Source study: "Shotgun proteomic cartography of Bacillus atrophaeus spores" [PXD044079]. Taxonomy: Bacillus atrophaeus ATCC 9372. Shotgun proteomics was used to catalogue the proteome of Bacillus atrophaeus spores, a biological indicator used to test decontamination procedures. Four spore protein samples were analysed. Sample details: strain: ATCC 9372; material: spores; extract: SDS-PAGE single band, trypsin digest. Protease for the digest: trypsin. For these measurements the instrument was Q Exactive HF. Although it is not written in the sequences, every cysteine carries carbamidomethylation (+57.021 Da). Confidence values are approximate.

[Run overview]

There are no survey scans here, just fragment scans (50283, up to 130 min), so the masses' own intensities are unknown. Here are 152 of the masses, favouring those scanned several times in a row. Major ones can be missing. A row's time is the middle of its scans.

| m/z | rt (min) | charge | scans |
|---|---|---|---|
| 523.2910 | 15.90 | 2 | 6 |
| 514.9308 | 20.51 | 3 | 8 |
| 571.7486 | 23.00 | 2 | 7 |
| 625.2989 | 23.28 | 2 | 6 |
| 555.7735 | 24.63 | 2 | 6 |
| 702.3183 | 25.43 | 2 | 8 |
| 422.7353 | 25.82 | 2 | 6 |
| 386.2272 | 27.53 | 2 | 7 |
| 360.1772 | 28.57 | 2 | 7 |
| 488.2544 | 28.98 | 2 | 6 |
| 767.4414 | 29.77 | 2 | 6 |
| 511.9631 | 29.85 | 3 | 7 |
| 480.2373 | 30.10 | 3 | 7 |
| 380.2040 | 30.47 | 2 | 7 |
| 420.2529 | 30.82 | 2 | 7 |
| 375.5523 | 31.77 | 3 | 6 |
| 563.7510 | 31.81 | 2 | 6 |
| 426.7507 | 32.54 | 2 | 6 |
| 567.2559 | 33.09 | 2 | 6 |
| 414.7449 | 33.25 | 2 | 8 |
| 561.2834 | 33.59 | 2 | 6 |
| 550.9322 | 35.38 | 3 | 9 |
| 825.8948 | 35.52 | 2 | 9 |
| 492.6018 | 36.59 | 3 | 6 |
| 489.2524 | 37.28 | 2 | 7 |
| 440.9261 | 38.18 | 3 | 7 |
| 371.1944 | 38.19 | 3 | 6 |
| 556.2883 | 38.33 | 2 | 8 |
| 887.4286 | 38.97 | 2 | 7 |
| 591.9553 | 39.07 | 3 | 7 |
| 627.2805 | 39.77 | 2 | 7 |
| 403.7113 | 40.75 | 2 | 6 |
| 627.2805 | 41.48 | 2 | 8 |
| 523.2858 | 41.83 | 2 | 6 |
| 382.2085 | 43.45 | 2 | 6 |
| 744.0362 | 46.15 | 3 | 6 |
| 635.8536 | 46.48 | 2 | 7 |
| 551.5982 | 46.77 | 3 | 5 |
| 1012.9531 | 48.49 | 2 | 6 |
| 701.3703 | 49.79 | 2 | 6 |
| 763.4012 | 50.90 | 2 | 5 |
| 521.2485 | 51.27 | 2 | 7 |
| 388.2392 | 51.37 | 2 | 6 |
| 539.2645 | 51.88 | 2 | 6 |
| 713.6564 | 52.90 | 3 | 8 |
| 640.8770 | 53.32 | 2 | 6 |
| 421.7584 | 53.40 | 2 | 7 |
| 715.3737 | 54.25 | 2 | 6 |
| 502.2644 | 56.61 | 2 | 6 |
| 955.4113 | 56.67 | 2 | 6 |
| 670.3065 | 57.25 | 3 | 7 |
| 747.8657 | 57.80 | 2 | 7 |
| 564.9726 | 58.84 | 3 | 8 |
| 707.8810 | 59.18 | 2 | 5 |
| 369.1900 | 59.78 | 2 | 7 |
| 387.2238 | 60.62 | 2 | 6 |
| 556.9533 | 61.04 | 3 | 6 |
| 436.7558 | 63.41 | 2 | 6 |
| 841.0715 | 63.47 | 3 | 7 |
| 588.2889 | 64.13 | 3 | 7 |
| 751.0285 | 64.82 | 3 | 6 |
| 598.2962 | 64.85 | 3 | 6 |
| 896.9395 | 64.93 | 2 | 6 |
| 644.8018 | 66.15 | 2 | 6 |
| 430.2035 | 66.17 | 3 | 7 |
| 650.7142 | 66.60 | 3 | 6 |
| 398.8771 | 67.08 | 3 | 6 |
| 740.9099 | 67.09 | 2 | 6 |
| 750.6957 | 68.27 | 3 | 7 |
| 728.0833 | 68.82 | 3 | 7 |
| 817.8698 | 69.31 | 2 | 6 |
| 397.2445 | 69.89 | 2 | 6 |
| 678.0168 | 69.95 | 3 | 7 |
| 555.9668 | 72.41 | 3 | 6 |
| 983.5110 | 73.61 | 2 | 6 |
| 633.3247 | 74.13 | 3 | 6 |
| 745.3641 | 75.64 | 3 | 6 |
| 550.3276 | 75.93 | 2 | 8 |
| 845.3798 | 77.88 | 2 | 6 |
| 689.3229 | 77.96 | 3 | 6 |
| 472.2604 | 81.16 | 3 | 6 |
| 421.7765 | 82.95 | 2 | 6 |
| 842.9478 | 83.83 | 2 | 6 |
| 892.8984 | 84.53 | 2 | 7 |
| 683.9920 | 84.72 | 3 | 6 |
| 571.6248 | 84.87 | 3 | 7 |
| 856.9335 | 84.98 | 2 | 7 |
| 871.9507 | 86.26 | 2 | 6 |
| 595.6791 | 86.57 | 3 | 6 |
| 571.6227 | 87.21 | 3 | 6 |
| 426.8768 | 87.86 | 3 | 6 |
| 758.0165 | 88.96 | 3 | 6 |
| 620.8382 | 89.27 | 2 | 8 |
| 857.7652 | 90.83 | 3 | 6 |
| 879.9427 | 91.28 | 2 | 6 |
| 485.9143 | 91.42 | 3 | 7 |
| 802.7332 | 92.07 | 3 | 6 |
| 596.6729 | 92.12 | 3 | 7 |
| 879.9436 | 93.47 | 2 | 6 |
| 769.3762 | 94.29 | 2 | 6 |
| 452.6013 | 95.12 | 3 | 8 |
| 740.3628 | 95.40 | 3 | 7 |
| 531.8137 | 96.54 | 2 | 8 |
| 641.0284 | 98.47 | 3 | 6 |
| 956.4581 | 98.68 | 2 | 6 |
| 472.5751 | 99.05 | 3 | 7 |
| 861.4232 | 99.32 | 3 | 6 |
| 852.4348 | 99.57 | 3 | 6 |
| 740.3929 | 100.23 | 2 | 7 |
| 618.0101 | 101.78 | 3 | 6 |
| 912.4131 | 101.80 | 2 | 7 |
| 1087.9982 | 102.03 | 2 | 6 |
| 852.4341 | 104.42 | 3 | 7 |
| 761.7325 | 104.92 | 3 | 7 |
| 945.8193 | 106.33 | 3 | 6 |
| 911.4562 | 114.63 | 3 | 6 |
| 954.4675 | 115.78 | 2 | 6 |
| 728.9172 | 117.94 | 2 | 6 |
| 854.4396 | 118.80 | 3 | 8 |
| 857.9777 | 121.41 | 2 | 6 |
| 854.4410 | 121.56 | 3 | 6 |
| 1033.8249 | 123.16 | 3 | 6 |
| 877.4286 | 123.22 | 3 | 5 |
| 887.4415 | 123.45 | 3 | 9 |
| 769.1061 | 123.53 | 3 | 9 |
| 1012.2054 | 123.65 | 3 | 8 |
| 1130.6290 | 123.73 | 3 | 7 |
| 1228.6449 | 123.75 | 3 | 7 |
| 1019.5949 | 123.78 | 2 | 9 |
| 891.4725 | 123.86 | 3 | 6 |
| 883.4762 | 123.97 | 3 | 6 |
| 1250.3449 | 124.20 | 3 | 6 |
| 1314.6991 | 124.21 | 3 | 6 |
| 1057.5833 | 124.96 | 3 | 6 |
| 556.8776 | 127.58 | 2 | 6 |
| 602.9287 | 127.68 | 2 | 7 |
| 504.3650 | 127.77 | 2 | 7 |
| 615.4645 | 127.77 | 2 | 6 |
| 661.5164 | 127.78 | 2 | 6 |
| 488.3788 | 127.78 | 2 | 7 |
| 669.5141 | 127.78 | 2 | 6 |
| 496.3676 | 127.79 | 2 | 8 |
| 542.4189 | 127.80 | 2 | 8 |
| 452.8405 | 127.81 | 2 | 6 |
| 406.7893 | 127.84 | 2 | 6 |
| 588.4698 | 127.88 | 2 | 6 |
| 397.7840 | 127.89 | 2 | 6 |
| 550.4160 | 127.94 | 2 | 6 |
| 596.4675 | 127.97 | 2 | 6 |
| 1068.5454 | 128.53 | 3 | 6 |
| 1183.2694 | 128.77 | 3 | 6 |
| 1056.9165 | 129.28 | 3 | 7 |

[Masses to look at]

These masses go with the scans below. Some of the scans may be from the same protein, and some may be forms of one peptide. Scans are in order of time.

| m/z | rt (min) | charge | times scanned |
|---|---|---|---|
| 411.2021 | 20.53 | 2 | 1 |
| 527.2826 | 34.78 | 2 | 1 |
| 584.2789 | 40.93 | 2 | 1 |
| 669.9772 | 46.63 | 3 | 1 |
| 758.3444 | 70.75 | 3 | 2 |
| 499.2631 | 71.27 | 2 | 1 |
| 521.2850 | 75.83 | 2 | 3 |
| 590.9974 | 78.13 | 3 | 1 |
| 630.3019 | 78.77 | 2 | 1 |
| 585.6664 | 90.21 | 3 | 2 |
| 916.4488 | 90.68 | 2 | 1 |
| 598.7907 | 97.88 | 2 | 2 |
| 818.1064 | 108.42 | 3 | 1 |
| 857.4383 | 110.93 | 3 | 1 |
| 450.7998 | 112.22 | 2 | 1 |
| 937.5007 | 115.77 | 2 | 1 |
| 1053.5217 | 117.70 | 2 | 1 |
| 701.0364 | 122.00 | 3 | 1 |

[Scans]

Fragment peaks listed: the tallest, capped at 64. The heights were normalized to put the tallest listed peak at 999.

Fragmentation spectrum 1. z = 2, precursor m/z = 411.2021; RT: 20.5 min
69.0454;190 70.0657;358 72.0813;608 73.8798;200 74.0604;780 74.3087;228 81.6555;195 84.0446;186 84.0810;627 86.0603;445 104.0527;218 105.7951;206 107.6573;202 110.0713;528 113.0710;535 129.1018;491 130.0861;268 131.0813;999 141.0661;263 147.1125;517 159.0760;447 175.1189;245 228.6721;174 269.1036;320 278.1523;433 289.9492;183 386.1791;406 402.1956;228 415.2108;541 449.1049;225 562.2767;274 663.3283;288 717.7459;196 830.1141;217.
Matched peaks: 147.1125 = y1+, 278.1523 = y2+, 415.2108 = y3+, 562.2767 = y4+, 663.3283 = y5+, 159.0760 = b2+, 129.1018 = y1-H2O+, 130.0861 = y1-NH3+, 141.0661 = b2-H2O+, 131.0813 = a2+, 402.1956 = p-H2O++, 269.1036 = int HM, 386.1791 = int TFH, 74.0604 = Imm-T, 84.0810 = Imm-K-NH3, 104.0527 = Imm-M, 110.0713 = Imm-H
Putative IDs:
* GTTFHMK, probability 0.99
Protein: Sporulation protein (BATR1942_10985, A0ABM5LZ49)

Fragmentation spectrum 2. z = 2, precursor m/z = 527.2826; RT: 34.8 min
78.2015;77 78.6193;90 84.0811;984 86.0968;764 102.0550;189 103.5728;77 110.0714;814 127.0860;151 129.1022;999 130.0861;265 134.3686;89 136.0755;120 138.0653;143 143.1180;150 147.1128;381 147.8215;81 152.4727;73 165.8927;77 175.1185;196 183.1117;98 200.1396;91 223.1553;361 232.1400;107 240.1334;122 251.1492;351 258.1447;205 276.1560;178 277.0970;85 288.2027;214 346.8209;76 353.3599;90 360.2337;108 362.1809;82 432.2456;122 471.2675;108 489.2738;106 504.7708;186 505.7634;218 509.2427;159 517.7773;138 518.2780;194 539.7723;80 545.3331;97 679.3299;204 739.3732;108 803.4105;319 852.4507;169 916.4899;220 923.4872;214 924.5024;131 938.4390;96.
Matched peaks: 147.1128 = y1+, 276.1560 = y2+, 432.2456 = y4+, 545.3331 = y5+, 803.4105 = y7+, 916.4899 = y8+, 251.1492 = b2+, 509.2427 = b4+, 679.3299 = b6+, 129.1022 = y1-H2O+, 130.0861 = y1-NH3+, 258.1447 = y2-H2O+, 362.1809 = b3-H2O+, 223.1553 = a2+, 518.2780 = p-H2O++, 84.0811 = Imm-K-NH3, 86.0968 = Imm-L/I, 102.0550 = Imm-E, 110.0714 = Imm-H
Putative IDs:
* HLEEIGVEK, probability 0.99
Protein: Sporulation protein (BATR1942_10985, A0ABM5LZ49)

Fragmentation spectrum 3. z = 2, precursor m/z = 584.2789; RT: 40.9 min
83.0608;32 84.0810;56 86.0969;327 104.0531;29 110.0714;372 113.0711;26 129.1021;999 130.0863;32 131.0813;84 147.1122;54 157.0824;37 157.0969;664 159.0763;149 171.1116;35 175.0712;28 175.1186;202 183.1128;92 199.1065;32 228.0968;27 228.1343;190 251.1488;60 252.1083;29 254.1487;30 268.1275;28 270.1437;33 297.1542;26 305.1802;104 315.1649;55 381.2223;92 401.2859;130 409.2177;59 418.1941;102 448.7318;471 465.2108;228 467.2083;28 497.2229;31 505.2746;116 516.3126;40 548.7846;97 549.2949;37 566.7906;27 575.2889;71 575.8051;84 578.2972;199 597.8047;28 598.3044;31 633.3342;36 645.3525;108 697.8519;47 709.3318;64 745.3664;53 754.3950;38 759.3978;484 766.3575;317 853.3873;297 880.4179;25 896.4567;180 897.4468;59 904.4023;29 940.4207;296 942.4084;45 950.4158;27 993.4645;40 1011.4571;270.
Matched peaks: 147.1122 = y1+, 305.1802 = y3+, 465.2108 = y4+, 578.2972 = y5+, 709.3318 = y6+, 766.3575 = y7+, 853.3873 = y8+, 940.4207 = y9+, 1011.4571 = y10+, 157.0969 = b2+, 228.1343 = b3+, 315.1649 = b4+, 130.0863 = y1-NH3+, 418.1941 = y8-H2O++, 497.2229 = y10-H2O++, 297.1542 = b4-H2O+, 129.1021 = a2+, 131.0813 = int AS-CO, 159.0763 = int AS, 171.1116 = int VA, 175.0712 = int SS, 84.0810 = Imm-K-NH3, 86.0969 = Imm-L/I, 104.0531 = Imm-M
Putative IDs:
* GVASSGMICSAK, probability 0.99
Protein: tRNA-binding domain-containing protein (BATR1942_12715, A0ABM5LZX0)

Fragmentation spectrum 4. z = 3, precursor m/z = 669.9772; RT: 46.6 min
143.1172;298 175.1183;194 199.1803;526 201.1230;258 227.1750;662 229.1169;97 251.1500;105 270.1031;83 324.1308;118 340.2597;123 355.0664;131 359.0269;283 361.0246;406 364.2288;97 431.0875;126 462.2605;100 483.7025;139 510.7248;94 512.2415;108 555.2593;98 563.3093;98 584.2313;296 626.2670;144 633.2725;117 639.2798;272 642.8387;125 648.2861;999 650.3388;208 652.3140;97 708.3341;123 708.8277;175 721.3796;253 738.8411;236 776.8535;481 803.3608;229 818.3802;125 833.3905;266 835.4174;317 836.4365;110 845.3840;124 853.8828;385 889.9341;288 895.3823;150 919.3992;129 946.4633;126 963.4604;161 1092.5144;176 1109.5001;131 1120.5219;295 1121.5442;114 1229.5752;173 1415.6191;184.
Matched peaks: 175.1183 = y1+, 895.3823 = y7+, 512.2415 = y8++, 1120.5219 = y9+, 738.8411 = y12++, 803.3608 = y13++, 853.8828 = y14++, 919.3992 = y15++, 845.3840 = y14-NH3++, 143.1172 = a2+
Putative IDs:
* GLMTENQNPKENSFNER, probability 0.99
Protein: Lipoprotein component of the germination receptor B (BATR1942_15795, A0ABM5M1Q7)

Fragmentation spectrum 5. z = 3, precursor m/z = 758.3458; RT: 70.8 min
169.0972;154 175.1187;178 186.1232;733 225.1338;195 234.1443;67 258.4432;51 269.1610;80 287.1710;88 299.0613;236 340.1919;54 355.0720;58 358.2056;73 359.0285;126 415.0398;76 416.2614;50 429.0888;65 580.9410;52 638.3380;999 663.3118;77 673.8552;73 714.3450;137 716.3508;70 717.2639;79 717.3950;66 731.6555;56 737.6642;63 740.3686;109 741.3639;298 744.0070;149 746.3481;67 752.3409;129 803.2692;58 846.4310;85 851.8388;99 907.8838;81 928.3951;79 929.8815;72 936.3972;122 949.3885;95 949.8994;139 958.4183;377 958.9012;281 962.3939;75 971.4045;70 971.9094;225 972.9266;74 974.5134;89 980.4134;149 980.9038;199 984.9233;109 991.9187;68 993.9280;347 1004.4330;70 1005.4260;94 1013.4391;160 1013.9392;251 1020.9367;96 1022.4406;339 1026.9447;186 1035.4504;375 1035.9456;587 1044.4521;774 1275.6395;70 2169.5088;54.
Matched peaks: none
Putative IDs: not identified

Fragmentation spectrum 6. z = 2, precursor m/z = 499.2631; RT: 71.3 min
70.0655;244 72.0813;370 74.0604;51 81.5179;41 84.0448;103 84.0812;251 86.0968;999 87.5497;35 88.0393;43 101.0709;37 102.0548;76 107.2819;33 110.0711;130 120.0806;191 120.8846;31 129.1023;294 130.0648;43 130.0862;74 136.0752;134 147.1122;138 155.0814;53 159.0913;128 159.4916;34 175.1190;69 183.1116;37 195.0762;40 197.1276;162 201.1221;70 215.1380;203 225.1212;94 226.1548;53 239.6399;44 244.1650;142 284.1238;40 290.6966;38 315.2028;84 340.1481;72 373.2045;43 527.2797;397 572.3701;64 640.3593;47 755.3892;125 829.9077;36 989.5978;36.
Matched peaks: 147.1122 = y1+, 244.1650 = y2+, 315.2028 = y3+, 527.2797 = y5+, 640.3593 = y6+, 755.3892 = y7+, 129.1023 = y1-H2O+, 130.0862 = y1-NH3+, 226.1548 = y2-H2O+, 225.1212 = b2-H2O+, 340.1481 = b3-H2O+, 102.0548 = a1+, 215.1380 = a2+, 284.1238 = int PDA, 70.0655 = Imm-P, 84.0448 = Imm-E-H2O, 84.0812 = Imm-K-NH3, 86.0968 = Imm-L/I, 88.0393 = Imm-D
Putative IDs:
* ELDLPDAPK, probability 0.99
Protein: tRNA-binding domain-containing protein (BATR1942_12715, A0ABM5LZX0)

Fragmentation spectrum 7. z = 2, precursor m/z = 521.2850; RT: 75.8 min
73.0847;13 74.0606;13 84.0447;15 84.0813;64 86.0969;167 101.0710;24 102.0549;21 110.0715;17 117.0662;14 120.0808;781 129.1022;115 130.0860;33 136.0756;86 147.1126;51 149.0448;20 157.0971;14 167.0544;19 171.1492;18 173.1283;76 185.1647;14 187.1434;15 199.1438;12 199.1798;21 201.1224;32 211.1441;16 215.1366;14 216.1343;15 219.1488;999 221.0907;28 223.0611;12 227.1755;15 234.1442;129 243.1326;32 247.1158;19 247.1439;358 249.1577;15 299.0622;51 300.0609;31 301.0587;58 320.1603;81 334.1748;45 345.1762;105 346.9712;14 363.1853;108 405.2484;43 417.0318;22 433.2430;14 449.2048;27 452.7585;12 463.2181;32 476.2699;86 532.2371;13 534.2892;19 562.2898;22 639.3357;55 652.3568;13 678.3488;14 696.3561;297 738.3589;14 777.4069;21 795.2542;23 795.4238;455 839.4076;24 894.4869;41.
Matched peaks: 147.1126 = y1+, 234.1442 = y2+, 363.1853 = y3+, 476.2699 = y4+, 639.3357 = y5+, 696.3561 = y6+, 795.4238 = y7+, 894.4869 = y8+, 247.1439 = b2+, 129.1022 = y1-H2O+, 130.0860 = y1-NH3+, 216.1343 = y2-H2O+, 345.1762 = y3-H2O+, 678.3488 = y6-H2O+, 777.4069 = y7-H2O+, 219.1488 = a2+, 157.0971 = int VG, 171.1492 = int VV-CO, 199.1438 = int VV, 215.1366 = int IE-CO, 221.0907 = int GY, 243.1326 = int IE, 320.1603 = int VGY, 334.1748 = int GYI, 433.2430 = int VGYI, 463.2181 = int GYIE, 84.0447 = Imm-E-H2O, 84.0813 = Imm-K-NH3, 86.0969 = Imm-L/I, 102.0549 = Imm-E, 120.0808 = Imm-F, 136.0756 = Imm-Y
Putative IDs:
* FVVGYIESK, probability 0.99
Protein: tRNA-binding domain-containing protein (BATR1942_12715, A0ABM5LZX0)

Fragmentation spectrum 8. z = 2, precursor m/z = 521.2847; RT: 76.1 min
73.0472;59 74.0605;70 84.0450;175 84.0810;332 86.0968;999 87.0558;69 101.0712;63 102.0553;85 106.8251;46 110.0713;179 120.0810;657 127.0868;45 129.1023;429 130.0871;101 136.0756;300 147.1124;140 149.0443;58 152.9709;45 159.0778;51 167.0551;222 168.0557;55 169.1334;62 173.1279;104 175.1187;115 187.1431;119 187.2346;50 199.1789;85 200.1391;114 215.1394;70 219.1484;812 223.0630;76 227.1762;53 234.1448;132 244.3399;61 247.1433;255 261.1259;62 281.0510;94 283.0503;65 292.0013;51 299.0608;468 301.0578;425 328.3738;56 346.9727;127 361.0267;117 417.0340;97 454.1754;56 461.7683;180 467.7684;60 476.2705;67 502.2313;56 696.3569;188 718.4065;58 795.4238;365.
The same precursor as scan 7 and at about the same time. Shared peaks include scan 7's b2+, y1+, y2+, y4+, y6+ and y7+.
Matched peaks: 147.1124 = y1+, 234.1448 = y2+, 476.2705 = y4+, 696.3569 = y6+, 795.4238 = y7+, 247.1433 = b2+, 129.1023 = y1-H2O+, 130.0871 = y1-NH3+, 219.1484 = a2+, 84.0450 = Imm-E-H2O, 84.0810 = Imm-K-NH3, 86.0968 = Imm-L/I, 102.0553 = Imm-E, 120.0810 = Imm-F, 136.0756 = Imm-Y
Putative IDs:
* FVVGYIESK, probability 0.99
Protein: tRNA-binding domain-containing protein (BATR1942_12715, A0ABM5LZX0)

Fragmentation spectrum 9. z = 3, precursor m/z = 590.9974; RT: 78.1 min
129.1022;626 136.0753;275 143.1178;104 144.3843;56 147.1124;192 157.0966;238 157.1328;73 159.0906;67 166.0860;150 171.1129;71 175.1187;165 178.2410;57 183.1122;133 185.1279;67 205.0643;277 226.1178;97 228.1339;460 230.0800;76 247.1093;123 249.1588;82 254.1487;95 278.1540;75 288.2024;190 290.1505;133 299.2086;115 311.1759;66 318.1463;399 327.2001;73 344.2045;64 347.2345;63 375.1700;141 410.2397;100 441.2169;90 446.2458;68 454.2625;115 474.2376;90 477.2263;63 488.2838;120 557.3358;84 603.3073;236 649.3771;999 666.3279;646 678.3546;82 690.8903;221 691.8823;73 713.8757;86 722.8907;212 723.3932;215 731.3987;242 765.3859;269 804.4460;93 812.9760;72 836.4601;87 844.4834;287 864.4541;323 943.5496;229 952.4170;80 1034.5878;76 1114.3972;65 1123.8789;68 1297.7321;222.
Matched peaks: 175.1187 = y1+, 288.2024 = y2+, 488.2838 = y4+, 603.3073 = y5+, 731.3987 = y6+, 844.4834 = y7+, 943.5496 = y8+, 557.3358 = y10++, 1297.7321 = y12+, 649.3771 = y12++, 722.8907 = y13++, 836.4601 = y16++, 157.0966 = b2+, 228.1339 = b3+, 327.2001 = b4+, 474.2376 = b5+, 690.8903 = y13-CH4SO++, 713.8757 = y13-H2O++, 410.2397 = b5-CH4SO+, 129.1022 = a2+, 299.2086 = a4+, 143.1178 = int AV-CO, 171.1129 = int AV, 247.1093 = int VM[+15.9949], 318.1463 = int AVM[+15.9949], 375.1700 = int GAVM[+15.9949], 454.2625 = int PSGLV, 723.3932 = y13++ isotope
Putative IDs:
* VGAVM[+15.9949]PSGLVIKDAELR, probability 0.99
Protein: tRNA-binding domain-containing protein (BATR1942_12715, A0ABM5LZX0)

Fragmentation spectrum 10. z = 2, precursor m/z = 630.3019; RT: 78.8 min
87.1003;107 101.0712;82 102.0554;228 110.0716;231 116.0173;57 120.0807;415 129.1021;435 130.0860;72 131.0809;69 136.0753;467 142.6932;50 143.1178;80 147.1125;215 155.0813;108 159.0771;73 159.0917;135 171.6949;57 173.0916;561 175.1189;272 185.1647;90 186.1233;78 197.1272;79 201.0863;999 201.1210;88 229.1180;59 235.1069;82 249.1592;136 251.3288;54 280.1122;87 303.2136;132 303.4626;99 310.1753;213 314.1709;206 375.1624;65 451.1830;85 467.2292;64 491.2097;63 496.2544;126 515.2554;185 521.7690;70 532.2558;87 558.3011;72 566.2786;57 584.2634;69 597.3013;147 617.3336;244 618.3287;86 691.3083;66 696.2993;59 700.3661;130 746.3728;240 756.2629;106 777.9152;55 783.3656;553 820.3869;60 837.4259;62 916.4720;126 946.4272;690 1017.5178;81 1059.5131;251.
Matched peaks: 147.1125 = y1+, 310.1753 = y2+, 496.2544 = y3+, 597.3013 = y4+, 783.3656 = y6+, 946.4272 = y7+, 1059.5131 = y8+, 201.0863 = b2+, 314.1709 = b3+, 129.1021 = y1-H2O+, 130.0860 = y1-NH3+, 173.0916 = a2+, 451.1830 = int YGET, 102.0554 = Imm-E, 136.0753 = Imm-Y, 159.0917 = Imm-W
Putative IDs:
* AEIYGETWYK, probability 0.99
Protein: Sporulation protein (BATR1942_10985, A0ABM5LZ49)

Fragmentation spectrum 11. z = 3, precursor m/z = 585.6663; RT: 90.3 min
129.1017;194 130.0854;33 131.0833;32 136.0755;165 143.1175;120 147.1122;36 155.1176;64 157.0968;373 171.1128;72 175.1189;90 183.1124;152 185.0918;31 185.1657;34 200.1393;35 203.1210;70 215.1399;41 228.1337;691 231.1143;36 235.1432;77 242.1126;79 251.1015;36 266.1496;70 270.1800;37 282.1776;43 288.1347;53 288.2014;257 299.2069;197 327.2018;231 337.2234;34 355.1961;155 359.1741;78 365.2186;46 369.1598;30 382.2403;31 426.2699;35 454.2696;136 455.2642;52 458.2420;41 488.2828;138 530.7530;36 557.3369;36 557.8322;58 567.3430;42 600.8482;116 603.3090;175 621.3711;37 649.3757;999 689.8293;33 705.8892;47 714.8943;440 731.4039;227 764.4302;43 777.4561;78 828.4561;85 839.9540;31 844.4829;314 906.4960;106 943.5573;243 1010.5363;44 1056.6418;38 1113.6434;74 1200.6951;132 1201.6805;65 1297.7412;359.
Compared with scan 9, the neutral mass is about 15.99 Da lighter. The peaks in common include scan 9's y4+, y5+, y6+, y7+, y8+, y10++, y12+ and y12++. Shifted by that mass, divided by the ion's charge: scan 9's b5+ to 458.2420, y13++ to 714.8943, y16++ to 828.4561.
Matched peaks: 175.1189 = y1+, 288.2014 = y2+, 488.2828 = y4+, 603.3090 = y5+, 731.4039 = y6+, 844.4829 = y7+, 943.5573 = y8+, 1056.6418 = y9+, 1113.6434 = y10+, 557.3369 = y10++, 1200.6951 = y11+, 600.8482 = y11++, 1297.7412 = y12+, 649.3757 = y12++, 714.8943 = y13++, 764.4302 = y14++, 828.4561 = y16++, 157.0968 = b2+, 228.1337 = b3+, 327.2018 = b4+, 458.2420 = b5+, 705.8892 = y13-H2O++, 129.1017 = a2+, 200.1393 = a3+, 299.2069 = a4+, 143.1175 = int AV-CO, 171.1128 = int AV, 185.0918 = int PS, 203.1210 = int VM-CO, 231.1143 = int VM, 242.1126 = int PSG, 270.1800 = int GLV, 355.1961 = int PSGL, 359.1741 = int GAVM
Putative IDs:
* VGAVMPSGLVIKDAELR, probability 0.99
Protein: tRNA-binding domain-containing protein (BATR1942_12715, A0ABM5LZX0)

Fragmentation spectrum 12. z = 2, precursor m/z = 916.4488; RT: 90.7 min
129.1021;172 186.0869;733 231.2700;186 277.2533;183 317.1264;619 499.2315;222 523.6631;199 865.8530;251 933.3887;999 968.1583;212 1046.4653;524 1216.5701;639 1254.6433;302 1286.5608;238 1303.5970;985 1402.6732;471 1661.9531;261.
Matched peaks: 933.3887 = y8+, 1046.4653 = y9+, 1216.5701 = y11+, 1303.5970 = y12+, 1402.6732 = y13+, 186.0869 = b2+, 317.1264 = b3+, 129.1021 = y1-H2O+, 1286.5608 = y12-NH3+
Putative IDs:
* GQMLVSGLIGNEDNEQK, probability 0.90
Protein: Sporulation protein (BATR1942_10985, A0ABM5LZ49)

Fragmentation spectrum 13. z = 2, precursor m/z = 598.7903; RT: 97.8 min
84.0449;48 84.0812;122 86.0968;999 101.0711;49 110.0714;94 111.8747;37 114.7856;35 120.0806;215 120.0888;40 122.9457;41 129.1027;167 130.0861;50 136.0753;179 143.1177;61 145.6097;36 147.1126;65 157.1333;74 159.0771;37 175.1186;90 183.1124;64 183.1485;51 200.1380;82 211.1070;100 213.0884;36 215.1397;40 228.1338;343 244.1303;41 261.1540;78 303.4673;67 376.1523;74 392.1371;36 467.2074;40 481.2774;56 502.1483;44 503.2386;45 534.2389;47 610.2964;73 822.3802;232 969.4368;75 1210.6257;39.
Matched peaks: 147.1126 = y1+, 261.1540 = y2+, 610.2964 = y4+, 822.3802 = y6+, 969.4368 = y7+, 228.1338 = b2+, 129.1027 = y1-H2O+, 130.0861 = y1-NH3+, 244.1303 = y2-NH3+, 211.1070 = b2-NH3+, 200.1380 = a2+, 213.0884 = int PD, 376.1523 = int PDY, 84.0812 = Imm-K-NH3, 86.0968 = Imm-L/I, 120.0806 = Imm-F, 136.0753 = Imm-Y
Putative IDs:
* INFPDYWNK, probability 0.99
Protein: Lipoprotein component of the germination receptor B (BATR1942_15795, A0ABM5M1Q7)

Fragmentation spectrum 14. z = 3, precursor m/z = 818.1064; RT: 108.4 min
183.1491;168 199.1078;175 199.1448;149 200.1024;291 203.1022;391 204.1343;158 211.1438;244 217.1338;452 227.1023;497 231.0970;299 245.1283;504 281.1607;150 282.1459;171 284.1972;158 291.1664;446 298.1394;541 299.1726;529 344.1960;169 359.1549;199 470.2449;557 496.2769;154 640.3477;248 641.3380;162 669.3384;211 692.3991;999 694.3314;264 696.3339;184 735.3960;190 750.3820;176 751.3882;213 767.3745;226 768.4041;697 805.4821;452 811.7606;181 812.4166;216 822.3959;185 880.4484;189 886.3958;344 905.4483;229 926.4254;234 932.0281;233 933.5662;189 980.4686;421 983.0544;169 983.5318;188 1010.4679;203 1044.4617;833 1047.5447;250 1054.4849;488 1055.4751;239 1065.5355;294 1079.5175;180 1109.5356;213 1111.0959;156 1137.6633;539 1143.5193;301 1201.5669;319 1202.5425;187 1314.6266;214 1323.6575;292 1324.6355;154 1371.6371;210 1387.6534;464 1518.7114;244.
Matched peaks: 496.2769 = y4+, 692.3991 = y6+, 805.4821 = y7+, 933.5662 = y8+, 1137.6633 = y10+, 932.0281 = y16++, 1111.0959 = y19++, 231.0970 = b2+, 359.1549 = b3+, 926.4254 = b8+, 1054.4849 = b9+, 1201.5669 = b10+, 1314.6266 = b11+, 1371.6371 = b12+, 1518.7114 = b13+, 880.4484 = b15++, 203.1022 = a2+, 811.7606 = p-H2O+++
Putative IDs:
* TEQETHSLQFLGFKLPVSYVK via the M+1 peak, probability 0.99
Protein: Sporulation protein (BATR1942_10985, A0ABM5LZ49)

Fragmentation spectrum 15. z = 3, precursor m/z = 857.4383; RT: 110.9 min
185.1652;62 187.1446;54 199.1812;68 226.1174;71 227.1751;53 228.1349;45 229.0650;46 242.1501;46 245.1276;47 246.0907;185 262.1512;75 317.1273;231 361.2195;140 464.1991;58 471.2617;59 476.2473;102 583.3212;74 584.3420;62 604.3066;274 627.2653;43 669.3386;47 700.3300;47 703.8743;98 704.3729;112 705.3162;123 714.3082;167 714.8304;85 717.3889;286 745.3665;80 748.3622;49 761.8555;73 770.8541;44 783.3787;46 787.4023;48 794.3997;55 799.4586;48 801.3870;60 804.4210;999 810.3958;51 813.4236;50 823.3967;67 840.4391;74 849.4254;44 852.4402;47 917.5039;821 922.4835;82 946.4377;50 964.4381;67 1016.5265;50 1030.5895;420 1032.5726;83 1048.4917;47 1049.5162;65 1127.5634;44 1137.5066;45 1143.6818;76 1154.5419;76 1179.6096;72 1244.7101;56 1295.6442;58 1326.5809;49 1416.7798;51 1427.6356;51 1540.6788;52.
Matched peaks: 262.1512 = y2+, 361.2195 = y3+, 476.2473 = y4+, 604.3066 = y5+, 717.3889 = y6+, 804.4210 = y7+, 917.5039 = y8+, 1030.5895 = y9+, 1143.6818 = y10+, 1244.7101 = y11+, 1416.7798 = y13+, 246.0907 = b2+, 317.1273 = b3+, 464.1991 = b4+, 627.2653 = b5+, 1154.5419 = b10+, 1326.5809 = b12+, 1427.6356 = b13+, 714.3082 = b13++, 770.8541 = b14++, 245.1276 = y2-NH3+, 787.4023 = y7-NH3+, 229.0650 = b2-NH3+, 1137.5066 = b10-NH3+, 705.3162 = b13-H2O++, 761.8555 = b14-H2O++, 199.1812 = int LL-CO, 227.1751 = int LL, 242.1501 = int LQ
Putative IDs:
* MNAFYNKEGVGDTLLISLQDVSR, probability 0.99
Protein: tRNA-binding domain-containing protein (BATR1942_12715, A0ABM5LZX0)

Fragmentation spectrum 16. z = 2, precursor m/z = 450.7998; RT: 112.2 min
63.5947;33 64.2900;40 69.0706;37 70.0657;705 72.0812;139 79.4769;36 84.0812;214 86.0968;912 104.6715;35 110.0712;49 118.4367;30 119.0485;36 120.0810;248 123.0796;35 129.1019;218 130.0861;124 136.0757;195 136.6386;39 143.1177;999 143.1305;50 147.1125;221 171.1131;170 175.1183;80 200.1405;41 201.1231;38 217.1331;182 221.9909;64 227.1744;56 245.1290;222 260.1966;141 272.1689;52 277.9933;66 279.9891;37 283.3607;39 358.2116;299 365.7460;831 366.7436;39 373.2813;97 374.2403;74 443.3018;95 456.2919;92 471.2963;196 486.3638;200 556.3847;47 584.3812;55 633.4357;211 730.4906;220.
Matched peaks: 147.1125 = y1+, 260.1966 = y2+, 373.2813 = y3+, 486.3638 = y4+, 633.4357 = y5+, 730.4906 = y6+, 365.7460 = y6++, 171.1131 = b2+, 129.1019 = y1-H2O+, 130.0861 = y1-NH3+, 143.1177 = a2+, 217.1331 = int PF-CO, 227.1744 = int LL, 245.1290 = int PF, 358.2116 = int LPF, 471.2963 = int LPFL, 584.3812 = int PFLLL, 70.0657 = Imm-P, 84.0812 = Imm-K-NH3, 86.0968 = Imm-L/I, 120.0810 = Imm-F
Putative IDs:
* GLPFLLLK, probability 0.99
Protein: Sporulation protein (BATR1942_10985, A0ABM5LZ49)

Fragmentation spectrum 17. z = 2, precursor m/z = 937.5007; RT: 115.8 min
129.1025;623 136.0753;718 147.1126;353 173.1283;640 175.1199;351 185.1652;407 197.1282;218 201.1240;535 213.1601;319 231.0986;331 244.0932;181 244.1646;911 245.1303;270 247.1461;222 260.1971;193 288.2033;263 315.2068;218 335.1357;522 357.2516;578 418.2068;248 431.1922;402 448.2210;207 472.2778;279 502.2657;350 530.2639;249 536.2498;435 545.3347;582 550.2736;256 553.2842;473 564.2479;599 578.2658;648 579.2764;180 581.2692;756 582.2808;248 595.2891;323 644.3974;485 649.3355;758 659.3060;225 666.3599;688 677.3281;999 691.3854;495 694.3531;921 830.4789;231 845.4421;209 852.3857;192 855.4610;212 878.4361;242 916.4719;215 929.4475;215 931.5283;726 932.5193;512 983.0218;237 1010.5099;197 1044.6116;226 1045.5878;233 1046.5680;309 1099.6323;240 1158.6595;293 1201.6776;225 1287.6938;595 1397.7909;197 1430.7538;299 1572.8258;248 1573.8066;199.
Matched peaks: 147.1126 = y1+, 260.1971 = y2+, 545.3347 = y5+, 644.3974 = y6+, 830.4789 = y7+, 931.5283 = y8+, 1044.6116 = y9+, 1158.6595 = y10+, 1287.6938 = y11+, 1572.8258 = y14+, 201.1240 = b2+, 129.1025 = y1-H2O+, 173.1283 = a2+
Putative IDs:
* SLTN[+0.9840]GIENITWVGVELK, probability 0.90
Protein: Sporulation protein (BATR1942_10985, A0ABM5LZ49)

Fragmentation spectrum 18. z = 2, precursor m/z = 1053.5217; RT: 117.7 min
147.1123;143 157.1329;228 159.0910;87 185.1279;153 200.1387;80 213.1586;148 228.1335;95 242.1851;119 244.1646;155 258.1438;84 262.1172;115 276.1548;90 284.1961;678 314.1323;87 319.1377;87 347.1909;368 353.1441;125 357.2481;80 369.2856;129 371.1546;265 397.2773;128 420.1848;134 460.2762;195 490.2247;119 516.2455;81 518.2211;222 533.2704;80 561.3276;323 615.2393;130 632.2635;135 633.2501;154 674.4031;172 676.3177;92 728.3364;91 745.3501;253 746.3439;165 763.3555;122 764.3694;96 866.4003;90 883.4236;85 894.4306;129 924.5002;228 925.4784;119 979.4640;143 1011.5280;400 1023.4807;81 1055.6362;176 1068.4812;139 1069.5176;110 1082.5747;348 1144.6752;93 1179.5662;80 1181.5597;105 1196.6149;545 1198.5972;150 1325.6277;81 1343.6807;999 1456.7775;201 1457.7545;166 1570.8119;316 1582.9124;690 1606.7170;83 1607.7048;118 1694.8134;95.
Matched peaks: 147.1123 = y1+, 276.1548 = y2+, 347.1909 = y3+, 460.2762 = y4+, 561.3276 = y5+, 674.4031 = y6+, 924.5002 = y8+, 1011.5280 = y9+, 1082.5747 = y10+, 1196.6149 = y11+, 1343.6807 = y12+, 1456.7775 = y13+, 1570.8119 = y14+, 763.3555 = b7+, 258.1438 = y2-H2O+, 533.2704 = y10-NH3++, 314.1323 = b3-H2O+, 371.1546 = b4-H2O+, 518.2211 = b5-H2O+, 632.2635 = b6-H2O+, 633.2501 = b6-NH3+, 745.3501 = b7-H2O+, 746.3439 = b7-NH3+, 157.1329 = int IA-CO, 185.1279 = int IA, 200.1387 = int NI-CO, 228.1335 = int NI, 262.1172 = int FN, 319.1377 = int GFN, 420.1848 = int TGFN
Putative IDs:
* ETTGFNIFNASSYLTIAEK, probability 0.99
Protein: tRNA-binding domain-containing protein (BATR1942_12715, A0ABM5LZX0)

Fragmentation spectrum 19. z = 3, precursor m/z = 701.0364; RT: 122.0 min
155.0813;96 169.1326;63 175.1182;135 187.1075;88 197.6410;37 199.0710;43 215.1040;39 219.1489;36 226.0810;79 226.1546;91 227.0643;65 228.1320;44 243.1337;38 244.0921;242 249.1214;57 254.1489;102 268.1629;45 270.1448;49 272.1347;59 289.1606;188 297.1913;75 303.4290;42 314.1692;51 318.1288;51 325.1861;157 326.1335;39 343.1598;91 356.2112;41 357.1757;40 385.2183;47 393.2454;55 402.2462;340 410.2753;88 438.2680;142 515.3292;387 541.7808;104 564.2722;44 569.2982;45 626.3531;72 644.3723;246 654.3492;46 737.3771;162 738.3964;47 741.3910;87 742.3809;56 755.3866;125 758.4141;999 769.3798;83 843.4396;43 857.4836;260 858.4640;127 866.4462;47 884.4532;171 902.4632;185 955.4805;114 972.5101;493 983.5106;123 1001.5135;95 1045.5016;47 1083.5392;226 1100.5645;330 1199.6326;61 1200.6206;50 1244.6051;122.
Matched peaks: 175.1182 = y1+, 289.1606 = y2+, 402.2462 = y3+, 515.3292 = y4+, 644.3723 = y5+, 758.4141 = y6+, 857.4836 = y7+, 972.5101 = y8+, 1100.5645 = y9+, 1199.6326 = y10+, 155.0813 = b2+, 254.1489 = b3+, 325.1861 = b4+, 438.2680 = b5+, 654.3492 = b7+, 755.3866 = b8+, 902.4632 = b9+, 1001.5135 = b10+, 1244.6051 = b12+, 272.1347 = y2-NH3+, 385.2183 = y3-NH3+, 626.3531 = y5-H2O+, 741.3910 = y6-NH3+, 955.4805 = y8-NH3+, 1083.5392 = y9-NH3+, 541.7808 = y9-H2O++, 737.3771 = b8-H2O+, 884.4532 = b9-H2O+, 983.5106 = b10-H2O+, 226.1546 = a3+, 297.1913 = a4+, 410.2753 = a5+, 187.1075 = int DV-CO, 215.1040 = int DV, 228.1320 = int VQ, 243.1337 = int EI, 244.0921 = int QD, 249.1214 = int TF, 268.1629 = int PVA, 318.1288 = int SET, 343.1598 = int VQD, 357.1757 = int NEI
Putative IDs:
* GPVALSETFVQDVNEILNR, probability 0.99
Protein: tRNA-binding domain-containing protein (BATR1942_12715, A0ABM5LZX0)

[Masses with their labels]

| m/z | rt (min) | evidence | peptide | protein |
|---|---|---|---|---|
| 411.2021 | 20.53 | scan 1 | GTTFHMK | Sporulation protein (A0ABM5LZ49) |
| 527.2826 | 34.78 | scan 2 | HLEEIGVEK | Sporulation protein (A0ABM5LZ49) |
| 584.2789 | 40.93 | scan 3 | GVASSGMICSAK | tRNA-binding domain-containing protein (A0ABM5LZX0) |
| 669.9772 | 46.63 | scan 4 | GLMTENQNPKENSFNER | Lipoprotein component of the germination receptor B (A0ABM5M1Q7) |
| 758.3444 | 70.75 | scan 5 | not assigned | - |
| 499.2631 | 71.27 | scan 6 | ELDLPDAPK | tRNA-binding domain-containing protein (A0ABM5LZX0) |
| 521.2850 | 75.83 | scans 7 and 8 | FVVGYIESK | tRNA-binding domain-containing protein (A0ABM5LZX0) |
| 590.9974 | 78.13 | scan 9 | VGAVM[+15.9949]PSGLVIKDAELR | tRNA-binding domain-containing protein (A0ABM5LZX0) |
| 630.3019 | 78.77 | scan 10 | AEIYGETWYK | Sporulation protein (A0ABM5LZ49) |
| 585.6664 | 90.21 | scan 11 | VGAVMPSGLVIKDAELR | tRNA-binding domain-containing protein (A0ABM5LZX0) |
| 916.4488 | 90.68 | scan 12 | GQMLVSGLIGNEDNEQK | Sporulation protein (A0ABM5LZ49) |
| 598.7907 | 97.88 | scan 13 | INFPDYWNK | Lipoprotein component of the germination receptor B (A0ABM5M1Q7) |
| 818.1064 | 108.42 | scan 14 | TEQETHSLQFLGFKLPVSYVK via the M+1 peak | Sporulation protein (A0ABM5LZ49) |
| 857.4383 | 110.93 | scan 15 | MNAFYNKEGVGDTLLISLQDVSR | tRNA-binding domain-containing protein (A0ABM5LZX0) |
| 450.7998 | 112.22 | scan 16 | GLPFLLLK | Sporulation protein (A0ABM5LZ49) |
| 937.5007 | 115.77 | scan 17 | SLTN[+0.9840]GIENITWVGVELK | Sporulation protein (A0ABM5LZ49) |
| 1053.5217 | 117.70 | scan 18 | ETTGFNIFNASSYLTIAEK | tRNA-binding domain-containing protein (A0ABM5LZX0) |
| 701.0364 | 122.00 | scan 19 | GPVALSETFVQDVNEILNR | tRNA-binding domain-containing protein (A0ABM5LZX0) |

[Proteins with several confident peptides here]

- Scans 1, 2, 10, 12, 14, 16 and 17: 7 peptides of Sporulation protein (BATR1942_10985, A0ABM5LZ49). These scans cover residues 76-83, 127-135, 151-174, 221-237, 242-251 and 299-319 of its 396 residues.
- Scans 3, 6, 7, 8, 9, 11, 15, 18 and 19: 7 peptides of tRNA-binding domain-containing protein (BATR1942_12715, A0ABM5LZX0). These scans cover residues 1-23, 44-81, 96-104 and 145-182 of its 201 residues.
- Scans 4 and 13: 2 peptides of Lipoprotein component of the germination receptor B (BATR1942_15795, A0ABM5M1Q7). These scans cover residues 279-295 and 336-344 of its 374 residues.